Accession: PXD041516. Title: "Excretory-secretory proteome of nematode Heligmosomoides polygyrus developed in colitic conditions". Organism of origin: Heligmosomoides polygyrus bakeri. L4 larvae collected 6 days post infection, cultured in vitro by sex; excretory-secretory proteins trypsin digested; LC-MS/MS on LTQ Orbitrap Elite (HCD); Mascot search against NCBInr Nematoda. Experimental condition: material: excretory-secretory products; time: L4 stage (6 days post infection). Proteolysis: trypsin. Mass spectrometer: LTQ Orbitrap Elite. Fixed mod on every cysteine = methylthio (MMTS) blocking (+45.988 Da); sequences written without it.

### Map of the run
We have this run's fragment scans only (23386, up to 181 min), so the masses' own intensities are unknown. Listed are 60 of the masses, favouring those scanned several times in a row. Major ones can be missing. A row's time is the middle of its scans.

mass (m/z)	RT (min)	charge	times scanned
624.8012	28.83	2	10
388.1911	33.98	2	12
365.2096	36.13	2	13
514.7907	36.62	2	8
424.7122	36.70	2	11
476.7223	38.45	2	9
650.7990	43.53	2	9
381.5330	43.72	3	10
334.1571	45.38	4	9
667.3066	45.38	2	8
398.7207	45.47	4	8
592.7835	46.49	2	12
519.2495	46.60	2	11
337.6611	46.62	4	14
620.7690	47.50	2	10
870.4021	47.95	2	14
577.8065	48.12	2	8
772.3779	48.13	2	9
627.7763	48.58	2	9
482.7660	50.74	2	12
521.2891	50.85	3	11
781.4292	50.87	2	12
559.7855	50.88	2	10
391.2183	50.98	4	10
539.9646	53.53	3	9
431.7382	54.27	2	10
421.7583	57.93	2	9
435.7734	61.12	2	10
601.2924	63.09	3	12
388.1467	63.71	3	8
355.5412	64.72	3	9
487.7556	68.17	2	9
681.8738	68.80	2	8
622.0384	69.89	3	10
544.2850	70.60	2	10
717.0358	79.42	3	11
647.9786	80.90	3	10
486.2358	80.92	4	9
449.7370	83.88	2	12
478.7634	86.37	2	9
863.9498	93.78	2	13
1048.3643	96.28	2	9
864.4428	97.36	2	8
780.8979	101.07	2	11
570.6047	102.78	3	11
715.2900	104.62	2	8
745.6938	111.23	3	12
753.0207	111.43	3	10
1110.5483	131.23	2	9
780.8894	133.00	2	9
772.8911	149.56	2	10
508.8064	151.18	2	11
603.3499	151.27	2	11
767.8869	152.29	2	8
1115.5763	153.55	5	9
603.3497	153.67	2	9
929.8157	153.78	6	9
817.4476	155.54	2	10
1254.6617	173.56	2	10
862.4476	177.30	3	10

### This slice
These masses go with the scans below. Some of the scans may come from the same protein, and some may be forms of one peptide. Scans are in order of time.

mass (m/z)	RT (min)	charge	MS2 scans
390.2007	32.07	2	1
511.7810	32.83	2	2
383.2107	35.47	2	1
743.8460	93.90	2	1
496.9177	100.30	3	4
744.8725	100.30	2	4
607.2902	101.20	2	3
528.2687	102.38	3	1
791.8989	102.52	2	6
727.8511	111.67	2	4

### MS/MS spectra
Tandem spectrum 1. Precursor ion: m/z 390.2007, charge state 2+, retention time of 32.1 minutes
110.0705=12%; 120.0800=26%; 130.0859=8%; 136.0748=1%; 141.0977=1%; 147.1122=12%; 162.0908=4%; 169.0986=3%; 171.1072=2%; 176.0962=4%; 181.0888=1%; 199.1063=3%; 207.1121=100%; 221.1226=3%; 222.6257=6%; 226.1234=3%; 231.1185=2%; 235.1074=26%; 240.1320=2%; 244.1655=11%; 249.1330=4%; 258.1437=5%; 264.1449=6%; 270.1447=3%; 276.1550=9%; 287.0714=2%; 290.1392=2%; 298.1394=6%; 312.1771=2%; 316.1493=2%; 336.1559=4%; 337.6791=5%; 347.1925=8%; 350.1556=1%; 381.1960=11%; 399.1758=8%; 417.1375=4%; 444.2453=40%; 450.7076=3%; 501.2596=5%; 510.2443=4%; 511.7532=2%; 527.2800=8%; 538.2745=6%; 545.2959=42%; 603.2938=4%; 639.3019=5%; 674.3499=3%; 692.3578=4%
Best match: SFTPAEK
P(correct): 0.99
Fragment matches:
a_2: 207.1121
y_5: 545.2959
y_4: 444.2453
b_2: 235.1074
immonium F: 120.0800
y_1: 147.1122
prec-H2O++: 381.1960
y_2: 276.1550
y_5-H2O: 527.2800
y_3: 347.1925
y_1-NH3: 130.0859
y_5-H2O++: 264.1449
internal PAE: 298.1394
y_4++: 222.6257
y_6-H2O++: 337.6791
y_2-H2O: 258.1437
b_3: 336.1559
y_6: 692.3578
internal PA: 169.0986
y_6-H2O: 674.3499
internal TPA: 270.1447
internal TP: 199.1063

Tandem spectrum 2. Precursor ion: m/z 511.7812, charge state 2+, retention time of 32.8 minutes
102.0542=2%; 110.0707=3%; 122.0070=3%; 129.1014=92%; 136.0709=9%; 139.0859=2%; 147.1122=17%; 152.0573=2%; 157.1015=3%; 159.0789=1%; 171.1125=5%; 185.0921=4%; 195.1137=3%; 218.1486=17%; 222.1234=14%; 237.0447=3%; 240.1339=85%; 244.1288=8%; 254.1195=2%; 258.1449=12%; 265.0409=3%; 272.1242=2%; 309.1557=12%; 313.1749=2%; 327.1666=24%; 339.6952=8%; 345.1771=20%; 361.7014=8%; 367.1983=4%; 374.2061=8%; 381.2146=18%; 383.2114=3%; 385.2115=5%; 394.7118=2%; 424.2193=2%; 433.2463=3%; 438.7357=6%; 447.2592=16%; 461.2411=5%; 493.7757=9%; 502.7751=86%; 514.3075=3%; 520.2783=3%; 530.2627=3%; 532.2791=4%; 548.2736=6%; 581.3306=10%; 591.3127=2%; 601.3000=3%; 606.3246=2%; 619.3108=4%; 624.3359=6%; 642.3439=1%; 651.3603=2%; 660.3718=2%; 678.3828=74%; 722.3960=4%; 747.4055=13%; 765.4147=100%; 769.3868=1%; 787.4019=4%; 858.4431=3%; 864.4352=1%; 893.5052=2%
Best match: EKSPSLYAK
P(correct): 0.99
Fragment matches:
y_7: 765.4147
y_1-H2O: 129.1014
prec-H2O++: 502.7751
b_2-H2O: 240.1339
y_6: 678.3828
b_3-H2O: 327.1666
b_3: 345.1771
y_3: 381.2146
y_2: 218.1486
y_1: 147.1122
y_8++: 447.2592
y_7-H2O: 747.4055
b_2: 258.1449
y_5: 581.3306
y_6++: 339.6952
y_7-H2O++: 374.2061
b_6-H2O: 624.3359
internal PSLY: 461.2411
internal SPSL: 385.2115
internal PSLYA: 532.2791
internal SP: 185.0921
b_7-H2O: 787.4019
y_7++: 383.2114
b_8-H2O: 858.4431
a_1: 102.0542
y_6-H2O: 660.3718
internal SPS: 272.1242
b_4-H2O: 424.2193
y_8: 893.5052
b_6: 642.3439

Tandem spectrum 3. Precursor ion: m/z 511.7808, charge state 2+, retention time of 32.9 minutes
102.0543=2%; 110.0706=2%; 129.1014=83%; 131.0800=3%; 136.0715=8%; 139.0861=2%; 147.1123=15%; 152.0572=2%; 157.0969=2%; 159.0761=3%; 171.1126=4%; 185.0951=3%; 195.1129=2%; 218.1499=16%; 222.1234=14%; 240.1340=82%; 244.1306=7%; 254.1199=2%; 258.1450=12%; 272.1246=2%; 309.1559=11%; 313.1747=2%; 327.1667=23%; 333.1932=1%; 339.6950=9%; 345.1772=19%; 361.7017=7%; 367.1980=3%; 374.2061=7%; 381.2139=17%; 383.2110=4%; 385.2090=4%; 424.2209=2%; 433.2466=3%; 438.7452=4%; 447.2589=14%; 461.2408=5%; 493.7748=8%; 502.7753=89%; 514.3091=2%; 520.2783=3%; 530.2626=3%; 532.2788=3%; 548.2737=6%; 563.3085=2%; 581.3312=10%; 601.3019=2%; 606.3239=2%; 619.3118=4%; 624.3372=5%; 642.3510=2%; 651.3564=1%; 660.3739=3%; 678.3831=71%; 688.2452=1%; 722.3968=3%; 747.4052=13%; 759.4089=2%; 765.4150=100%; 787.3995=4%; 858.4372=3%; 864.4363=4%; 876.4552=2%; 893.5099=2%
The same precursor as scan 2 and at about the same time. Recurring here: that scan's y_3, y_5, y_6, y_6++, y_7, y_7++, y_8 and y_8++.
Best match: EKSPSLYAK
P(correct): 0.99
Fragment matches:
y_7: 765.4150
prec-H2O++: 502.7753
y_1-H2O: 129.1014
b_2-H2O: 240.1340
y_6: 678.3831
b_3-H2O: 327.1667
b_3: 345.1772
y_3: 381.2139
y_2: 218.1499
y_1: 147.1123
y_8++: 447.2589
y_7-H2O: 747.4052
b_2: 258.1450
y_5: 581.3312
y_6++: 339.6950
y_7-H2O++: 374.2061
internal PSLY: 461.2408
b_6-H2O: 624.3372
internal SPSL: 385.2090
y_8-NH3++: 438.7452
b_7-H2O: 787.3995
y_7++: 383.2110
internal PSLYA: 532.2788
b_8-H2O: 858.4372
y_6-H2O: 660.3739
b_8: 876.4552
a_1: 102.0543
internal SPS: 272.1246
b_4-H2O: 424.2209
b_6: 642.3510
y_8: 893.5099

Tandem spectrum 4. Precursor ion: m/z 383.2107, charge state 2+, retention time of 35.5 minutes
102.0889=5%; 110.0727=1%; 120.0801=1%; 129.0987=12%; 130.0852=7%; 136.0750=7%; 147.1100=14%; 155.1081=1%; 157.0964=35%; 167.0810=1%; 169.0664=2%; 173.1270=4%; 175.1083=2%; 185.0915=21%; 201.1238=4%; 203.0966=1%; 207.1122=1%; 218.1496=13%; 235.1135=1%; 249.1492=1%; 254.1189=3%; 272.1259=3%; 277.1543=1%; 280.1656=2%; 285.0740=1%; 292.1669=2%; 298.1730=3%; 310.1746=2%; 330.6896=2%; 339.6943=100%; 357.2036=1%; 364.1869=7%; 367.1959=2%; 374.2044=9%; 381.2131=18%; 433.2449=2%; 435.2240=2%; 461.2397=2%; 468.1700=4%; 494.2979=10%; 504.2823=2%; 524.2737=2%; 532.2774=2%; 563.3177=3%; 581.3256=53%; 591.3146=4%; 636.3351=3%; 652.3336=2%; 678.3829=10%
Compared with scan 3, the neutral mass is about 257.14 Da lighter. The peaks in common include that scan's y_1, y_2, y_3, y_5, y_6 and y_6++.
Best match: SPSLYAK
P(correct): 0.99
Fragment matches:
y_6++: 339.6943
y_5: 581.3256
a_2: 157.0964
b_2: 185.0915
y_3: 381.2131
y_1: 147.1100
y_2: 218.1496
y_6: 678.3829
y_4: 494.2979
prec-H2O++: 374.2044
immonium Y: 136.0750
y_3-NH3: 364.1869
y_1-NH3: 130.0852
y_2-NH3: 201.1238
y_5-H2O: 563.3177
internal PSL: 298.1730
b_3: 272.1259
internal SLYA: 435.2240
internal PSLY: 461.2397
internal PSL-H2O: 280.1656
y_6-H2O++: 330.6896
b_4-H2O: 367.1959
internal PSLYA: 532.2774
internal LY: 277.1543
b_2-H2O: 167.0810

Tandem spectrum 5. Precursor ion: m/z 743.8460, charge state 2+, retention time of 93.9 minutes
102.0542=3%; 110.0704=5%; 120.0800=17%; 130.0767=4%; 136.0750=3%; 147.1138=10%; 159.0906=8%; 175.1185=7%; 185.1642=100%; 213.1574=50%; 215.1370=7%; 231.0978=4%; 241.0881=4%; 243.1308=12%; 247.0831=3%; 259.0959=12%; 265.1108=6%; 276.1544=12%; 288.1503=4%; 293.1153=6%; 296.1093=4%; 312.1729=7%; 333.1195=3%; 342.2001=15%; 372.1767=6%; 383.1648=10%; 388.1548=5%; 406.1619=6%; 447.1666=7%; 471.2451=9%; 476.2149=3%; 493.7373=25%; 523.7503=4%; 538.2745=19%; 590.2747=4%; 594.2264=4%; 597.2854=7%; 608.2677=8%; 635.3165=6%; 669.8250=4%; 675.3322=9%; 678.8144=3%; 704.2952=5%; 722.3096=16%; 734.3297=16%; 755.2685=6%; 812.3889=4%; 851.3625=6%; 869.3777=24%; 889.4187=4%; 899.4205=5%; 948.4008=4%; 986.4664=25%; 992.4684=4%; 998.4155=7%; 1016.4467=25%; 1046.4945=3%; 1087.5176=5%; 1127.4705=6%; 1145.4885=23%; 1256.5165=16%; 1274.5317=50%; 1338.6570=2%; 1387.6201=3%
Best match: VIEEFFNNW[+31.9898]EK
P(correct): 0.90
Fragment matches:
a_2: 185.1642
b_2: 213.1574
y_9: 1274.5317
y_7: 1016.4467
y_6: 869.3777
y_8: 1145.4885
immonium F: 120.0800
y_5: 722.3096
y_9-H2O: 1256.5165
b_3: 342.2001
y_2: 276.1544
y_1: 147.1138
b_4: 471.2451
immonium W: 159.0906
y_4: 608.2677
internal IEE: 372.1767
y_8-H2O: 1127.4705
internal EEF: 406.1619
y_6-H2O: 851.3625
y_5-H2O: 704.2952
internal FNNW[+31.9898]: 594.2264
y_10: 1387.6201
immonium E: 102.0542
internal NW[+31.9898]: 333.1195
y_3-H2O: 476.2149

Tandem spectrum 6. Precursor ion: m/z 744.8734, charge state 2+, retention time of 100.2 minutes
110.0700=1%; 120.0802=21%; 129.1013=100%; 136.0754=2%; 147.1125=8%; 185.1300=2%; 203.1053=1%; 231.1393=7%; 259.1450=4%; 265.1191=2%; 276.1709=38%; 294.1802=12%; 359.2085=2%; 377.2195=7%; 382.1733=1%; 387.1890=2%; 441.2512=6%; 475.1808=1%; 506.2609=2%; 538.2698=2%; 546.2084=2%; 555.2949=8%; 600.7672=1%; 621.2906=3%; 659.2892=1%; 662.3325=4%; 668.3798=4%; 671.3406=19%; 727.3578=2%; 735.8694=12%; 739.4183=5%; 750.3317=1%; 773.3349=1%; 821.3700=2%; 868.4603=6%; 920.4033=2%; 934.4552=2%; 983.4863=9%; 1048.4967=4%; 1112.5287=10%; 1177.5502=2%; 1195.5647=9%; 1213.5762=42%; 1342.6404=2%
Best match: FKTEDEALNFFK
P(correct): 0.99
Fragment matches:
y_1-H2O: 129.1013
y_10: 1213.5762
b_2: 276.1709
immonium F: 120.0802
y_11++: 671.3406
prec-H2O++: 735.8694
y_2: 294.1802
y_9: 1112.5287
b_10: 1195.5647
y_8: 983.4863
y_1: 147.1125
y_4: 555.2949
b_3: 377.2195
y_7: 868.4603
y_3: 441.2512
y_6: 739.4183
b_2-NH3: 259.1450
b_9: 1048.4967
y_5: 668.3798
y_11-H2O++: 662.3325
b_5: 621.2906
b_8: 934.4552
b_4: 506.2609
b_3-H2O: 359.2085
internal AL: 185.1300
b_10-H2O: 1177.5502
b_7: 821.3700
b_11: 1342.6404
y_4-NH3: 538.2698
b_6: 750.3317

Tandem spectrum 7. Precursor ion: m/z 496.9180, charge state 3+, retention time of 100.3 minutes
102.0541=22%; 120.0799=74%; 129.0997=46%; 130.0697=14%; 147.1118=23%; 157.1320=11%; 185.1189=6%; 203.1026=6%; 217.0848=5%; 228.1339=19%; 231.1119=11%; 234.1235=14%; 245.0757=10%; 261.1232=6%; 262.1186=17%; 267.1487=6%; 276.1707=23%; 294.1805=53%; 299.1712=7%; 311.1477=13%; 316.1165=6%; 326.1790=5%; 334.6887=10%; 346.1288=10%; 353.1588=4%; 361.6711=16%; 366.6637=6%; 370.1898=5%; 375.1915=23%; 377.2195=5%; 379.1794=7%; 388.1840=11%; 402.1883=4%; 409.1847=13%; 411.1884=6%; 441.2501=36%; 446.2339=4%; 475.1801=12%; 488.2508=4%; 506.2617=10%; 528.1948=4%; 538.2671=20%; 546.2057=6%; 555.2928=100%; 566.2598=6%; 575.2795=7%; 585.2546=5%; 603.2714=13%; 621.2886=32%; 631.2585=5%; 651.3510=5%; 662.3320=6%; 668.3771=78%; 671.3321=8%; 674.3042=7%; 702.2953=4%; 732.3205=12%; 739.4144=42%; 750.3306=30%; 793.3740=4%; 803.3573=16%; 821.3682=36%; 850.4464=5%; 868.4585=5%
Same neutral mass as scan 6, at another charge and at about the same time. Shared peaks include that scan's y_1, y_2, y_3, y_4, y_5, y_6, y_7 and y_11++.
Best match: FKTEDEALNFFK
P(correct): 0.99
Fragment matches:
y_4: 555.2928
y_5: 668.3771
immonium F: 120.0799
y_2: 294.1805
y_6: 739.4144
y_3: 441.2501
b_7: 821.3682
b_5: 621.2886
b_6: 750.3306
y_1: 147.1118
b_2: 276.1707
immonium E: 102.0541
y_4-NH3: 538.2671
internal LN: 228.1339
internal NF: 262.1186
b_7-H2O: 803.3573
internal NF-CO: 234.1235
b_5++: 311.1477
internal NFF: 409.1847
b_6-H2O: 732.3205
b_4: 506.2617
internal ED: 245.0757
y_5++: 334.6887
y_11++: 671.3321
internal ALN: 299.1712
b_6-H2O++: 366.6637
b_7++: 411.1884
y_11-H2O++: 662.3320
internal DEA: 316.1165
y_5-NH3: 651.3510
y_7: 868.4585
y_7-H2O: 850.4464
b_3: 377.2195
y_5-NH3++: 326.1790
b_4-H2O: 488.2508
a_7: 793.3740

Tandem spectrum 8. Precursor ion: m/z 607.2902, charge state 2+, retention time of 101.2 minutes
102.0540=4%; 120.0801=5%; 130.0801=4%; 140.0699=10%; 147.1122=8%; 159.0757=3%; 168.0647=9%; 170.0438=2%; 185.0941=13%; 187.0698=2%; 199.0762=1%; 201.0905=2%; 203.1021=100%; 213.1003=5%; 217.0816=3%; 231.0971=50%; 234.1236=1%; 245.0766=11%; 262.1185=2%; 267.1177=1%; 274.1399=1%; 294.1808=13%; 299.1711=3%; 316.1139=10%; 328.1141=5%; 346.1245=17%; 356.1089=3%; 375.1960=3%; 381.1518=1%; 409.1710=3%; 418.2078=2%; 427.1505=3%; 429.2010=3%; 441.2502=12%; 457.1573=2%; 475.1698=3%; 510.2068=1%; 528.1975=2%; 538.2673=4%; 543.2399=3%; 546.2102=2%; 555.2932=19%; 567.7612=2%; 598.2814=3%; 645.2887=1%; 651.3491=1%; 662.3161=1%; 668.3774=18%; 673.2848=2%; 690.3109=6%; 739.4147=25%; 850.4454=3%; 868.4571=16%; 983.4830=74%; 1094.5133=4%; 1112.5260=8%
Relative to scan 7, this peptide measures about 275.17 Da lighter. The peaks in common include scan 7's y_1, y_2, y_3, y_4, y_5, y_6 and y_7. Shifted by that mass: scan 7's b_4 to 231.0971 (b_2 here), b_5 to 346.1245 (b_3 here), b_6 to 475.1698 (b_4 here), b_7 to 546.2102 (b_5 here).
Best match: TEDEALNFFK
P(correct): 0.99
Fragment matches:
a_2: 203.1021
y_8: 983.4830
b_2: 231.0971
y_6: 739.4147
y_4: 555.2932
y_5: 668.3774
b_3: 346.1245
y_7: 868.4571
y_2: 294.1808
y_3: 441.2502
internal ED: 245.0766
internal DEA: 316.1139
y_9: 1112.5260
y_1: 147.1122
b_3-H2O: 328.1141
immonium F: 120.0801
y_4-NH3: 538.2673
immonium E: 102.0540
y_9-H2O: 1094.5133
y_7-H2O: 850.4454
b_4: 475.1698
internal ED-CO: 217.0816
internal ALN: 299.1711
internal DEAL: 429.2010
prec-H2O++: 598.2814
b_5-H2O: 528.1975
b_5: 546.2102
internal NF: 262.1185
b_4-H2O: 457.1573
internal NF-CO: 234.1236
y_5-NH3: 651.3491

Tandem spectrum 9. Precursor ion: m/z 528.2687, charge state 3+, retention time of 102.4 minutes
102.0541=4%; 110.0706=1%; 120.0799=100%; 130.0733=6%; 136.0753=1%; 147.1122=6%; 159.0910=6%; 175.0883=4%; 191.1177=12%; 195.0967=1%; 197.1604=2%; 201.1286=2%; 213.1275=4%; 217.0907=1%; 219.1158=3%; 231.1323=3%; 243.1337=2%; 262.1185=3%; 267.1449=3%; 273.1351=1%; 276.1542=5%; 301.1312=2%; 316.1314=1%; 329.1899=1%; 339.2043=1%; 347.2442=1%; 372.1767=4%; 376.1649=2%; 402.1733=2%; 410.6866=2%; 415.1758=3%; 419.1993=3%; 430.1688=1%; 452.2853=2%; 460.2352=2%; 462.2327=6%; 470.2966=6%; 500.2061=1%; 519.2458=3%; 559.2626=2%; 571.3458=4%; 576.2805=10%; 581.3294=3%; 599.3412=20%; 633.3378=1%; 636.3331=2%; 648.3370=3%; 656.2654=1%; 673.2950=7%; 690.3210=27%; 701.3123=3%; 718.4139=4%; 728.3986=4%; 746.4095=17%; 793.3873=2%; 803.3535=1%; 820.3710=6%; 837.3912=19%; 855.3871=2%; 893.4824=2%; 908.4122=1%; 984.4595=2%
Best match: KVIEEFFNNWEK
P(correct): 0.99
Fragment matches:
immonium F: 120.0799
y_5: 690.3210
b_5: 599.3412
y_6: 837.3912
b_6: 746.4095
y_4: 576.2805
y_5-NH3: 673.2950
y_3: 462.2327
immonium W: 159.0910
y_6-NH3: 820.3710
y_1: 147.1122
b_4: 470.2966
y_2: 276.1542
internal IEE: 372.1767
a_6: 718.4139
immonium E: 102.0541
b_6-H2O: 728.3986
a_5: 571.3458
b_5-H2O: 581.3294
internal NNW: 415.1758
internal FN: 262.1185
internal IEEF: 519.2458
y_6++: 419.1993
y_7: 984.4595
internal IE: 243.1337
y_6-NH3++: 410.6866
b_7: 893.4824
b_4-H2O: 452.2853
internal FNN: 376.1649
internal NW: 301.1312
internal NW-CO: 273.1351
internal WE: 316.1314

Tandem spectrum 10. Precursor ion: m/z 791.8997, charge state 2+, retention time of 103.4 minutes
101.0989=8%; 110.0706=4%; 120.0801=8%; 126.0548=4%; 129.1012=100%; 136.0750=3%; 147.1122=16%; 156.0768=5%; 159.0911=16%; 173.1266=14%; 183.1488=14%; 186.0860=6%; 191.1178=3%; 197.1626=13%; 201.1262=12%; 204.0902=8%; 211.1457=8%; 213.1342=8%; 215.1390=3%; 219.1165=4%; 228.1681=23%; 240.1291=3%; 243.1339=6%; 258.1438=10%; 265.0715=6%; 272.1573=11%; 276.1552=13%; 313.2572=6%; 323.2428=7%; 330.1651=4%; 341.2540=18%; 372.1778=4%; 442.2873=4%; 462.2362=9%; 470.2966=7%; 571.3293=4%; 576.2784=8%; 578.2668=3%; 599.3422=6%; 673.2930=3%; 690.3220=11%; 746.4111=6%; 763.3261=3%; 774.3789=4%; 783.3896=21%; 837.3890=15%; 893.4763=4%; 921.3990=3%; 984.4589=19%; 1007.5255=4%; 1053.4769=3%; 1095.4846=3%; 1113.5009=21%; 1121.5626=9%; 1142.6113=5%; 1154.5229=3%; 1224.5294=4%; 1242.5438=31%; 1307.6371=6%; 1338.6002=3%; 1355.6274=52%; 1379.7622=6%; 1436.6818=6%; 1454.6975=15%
Same neutral mass as scan 9, in a different charge state. The peaks in common include that scan's b_7, y_1, y_2, y_3, y_4, y_5, y_6 and y_7.
Best match: KVIEEFFNNWEK
P(correct): 0.99
Fragment matches:
y_1-H2O: 129.1012
y_10: 1355.6274
y_9: 1242.5438
b_2: 228.1681
y_8: 1113.5009
prec-NH3++: 783.3896
y_7: 984.4589
b_3: 341.2540
immonium W: 159.0911
y_1: 147.1122
y_11: 1454.6975
y_6: 837.3890
y_2: 276.1552
y_5: 690.3220
y_2-H2O: 258.1438
b_9: 1121.5626
y_3: 462.2362
immonium F: 120.0801
b_2-NH3: 211.1457
y_4: 576.2784
b_3-H2O: 323.2428
b_4: 470.2966
b_5: 599.3422
a_3: 313.2572
b_11: 1436.6818
internal IE: 243.1339
b_6: 746.4111
b_10: 1307.6371
b_7: 893.4763
y_9-H2O: 1224.5294
b_8: 1007.5255
internal IEE: 372.1778
y_10-NH3: 1338.6002
internal IE-CO: 215.1390
y_8-H2O: 1095.4846
y_5-NH3: 673.2930

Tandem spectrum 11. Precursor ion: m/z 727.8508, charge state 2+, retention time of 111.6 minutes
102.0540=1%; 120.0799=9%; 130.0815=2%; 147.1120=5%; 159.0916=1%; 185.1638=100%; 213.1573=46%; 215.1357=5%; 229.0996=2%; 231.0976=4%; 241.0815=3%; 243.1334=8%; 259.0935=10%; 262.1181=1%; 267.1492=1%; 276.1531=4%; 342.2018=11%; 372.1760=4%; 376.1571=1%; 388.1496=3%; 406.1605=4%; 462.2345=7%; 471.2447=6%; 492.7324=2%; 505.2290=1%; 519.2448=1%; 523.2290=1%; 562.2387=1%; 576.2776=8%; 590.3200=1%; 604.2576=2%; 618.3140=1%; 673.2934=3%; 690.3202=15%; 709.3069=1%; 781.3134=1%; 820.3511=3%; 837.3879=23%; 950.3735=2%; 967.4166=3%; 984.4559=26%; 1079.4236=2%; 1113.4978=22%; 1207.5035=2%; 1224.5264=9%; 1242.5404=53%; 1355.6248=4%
Compared with scan 5, the neutral mass is about 31.99 Da lighter. The peaks in common include scan 5's b_2, b_3, b_4, y_1 and y_2. Moved by the same mass: that scan's y_4 to 576.2776, y_5 to 690.3202, y_6 to 837.3879, y_7 to 984.4559, y_8 to 1113.4978.
Best match: VIEEFFNNWEK
P(correct): 0.99
Fragment matches:
a_2: 185.1638
y_9: 1242.5404
b_2: 213.1573
y_7: 984.4559
y_6: 837.3879
y_8: 1113.4978
y_5: 690.3202
b_3: 342.2018
internal EE: 259.0935
y_9-H2O: 1224.5264
immonium F: 120.0799
internal IE: 243.1334
y_4: 576.2776
y_3: 462.2345
b_4: 471.2447
y_1: 147.1120
internal EE-CO: 231.0976
y_2: 276.1531
internal IEE: 372.1760
y_10: 1355.6248
internal EEF: 406.1605
internal EE-H2O: 241.0815
internal EEF-H2O: 388.1496
y_5-NH3: 673.2934
y_7++: 492.7324
immonium E: 102.0540
internal IEEF: 519.2448
immonium W: 159.0916
b_5: 618.3140
a_5: 590.3200
internal FN: 262.1181
internal FFNN: 523.2290
internal FNNW: 562.2387

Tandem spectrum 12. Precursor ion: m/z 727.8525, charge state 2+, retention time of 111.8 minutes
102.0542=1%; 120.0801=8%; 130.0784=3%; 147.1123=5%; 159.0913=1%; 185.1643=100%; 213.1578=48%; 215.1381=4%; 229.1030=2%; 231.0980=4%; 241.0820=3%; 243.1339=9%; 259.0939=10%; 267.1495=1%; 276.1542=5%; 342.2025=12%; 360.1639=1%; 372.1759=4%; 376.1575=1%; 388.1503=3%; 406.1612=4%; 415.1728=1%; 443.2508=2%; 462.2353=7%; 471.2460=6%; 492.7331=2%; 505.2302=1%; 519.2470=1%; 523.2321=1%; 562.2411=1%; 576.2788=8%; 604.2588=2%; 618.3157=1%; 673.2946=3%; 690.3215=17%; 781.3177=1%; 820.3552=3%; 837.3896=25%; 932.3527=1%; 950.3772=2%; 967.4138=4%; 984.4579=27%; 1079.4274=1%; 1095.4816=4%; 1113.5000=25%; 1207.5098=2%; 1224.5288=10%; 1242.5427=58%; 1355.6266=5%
Same precursor as scan 11 and at about the same time. The peaks in common include that scan's y_4, y_5, y_6, y_7, y_7++, y_8, y_9 and y_10.
Best match: VIEEFFNNWEK
P(correct): 0.99
Fragment matches:
a_2: 185.1643
y_9: 1242.5427
b_2: 213.1578
y_7: 984.4579
y_6: 837.3896
y_8: 1113.5000
y_5: 690.3215
b_3: 342.2025
internal EE: 259.0939
y_9-H2O: 1224.5288
internal IE: 243.1339
immonium F: 120.0801
y_4: 576.2788
y_3: 462.2353
b_4: 471.2460
y_1: 147.1123
y_10: 1355.6266
y_2: 276.1542
internal IEE: 372.1759
y_8-H2O: 1095.4816
internal EE-CO: 231.0980
internal IE-CO: 215.1381
internal EEF: 406.1612
internal EEF-H2O: 388.1503
internal EE-H2O: 241.0820
y_5-NH3: 673.2946
y_6-NH3: 820.3552
y_7++: 492.7331
a_4: 443.2508
immonium E: 102.0542
internal IEEF: 519.2470
immonium W: 159.0913
internal FNNW: 562.2411
internal FFNN: 523.2321
b_5: 618.3157
internal NNW: 415.1728

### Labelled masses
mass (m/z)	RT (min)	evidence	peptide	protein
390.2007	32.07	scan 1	SFTPAEK	Fatty-acid and retinol-binding protein 1 (Q962H2)
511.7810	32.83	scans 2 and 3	EKSPSLYAK	Fatty-acid and retinol-binding protein 1 (Q962H2)
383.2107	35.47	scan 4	SPSLYAK	Fatty-acid and retinol-binding protein 1 (Q962H2)
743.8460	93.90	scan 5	VIEEFFNNW[+31.9898]EK	Fatty-acid and retinol-binding protein 1 (Q962H2)
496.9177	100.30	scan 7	FKTEDEALNFFK	Fatty-acid and retinol-binding protein 1 (Q962H2)
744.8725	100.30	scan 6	FKTEDEALNFFK	Fatty-acid and retinol-binding protein 1 (Q962H2)
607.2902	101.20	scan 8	TEDEALNFFK	Fatty-acid and retinol-binding protein 1 (Q962H2)
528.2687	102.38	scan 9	KVIEEFFNNWEK	Fatty-acid and retinol-binding protein 1 (Q962H2)
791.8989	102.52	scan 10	KVIEEFFNNWEK	Fatty-acid and retinol-binding protein 1 (Q962H2)
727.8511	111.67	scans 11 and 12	VIEEFFNNWEK	Fatty-acid and retinol-binding protein 1 (Q962H2)

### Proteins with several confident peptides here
- Scans 1, 2, 3, 4, 5, 6, 7, 8, 9, 10, 11 and 12: 7 peptides of Fatty-acid and retinol-binding protein 1 (Q962H2). These scans cover residues 43-82 of its 170 residues.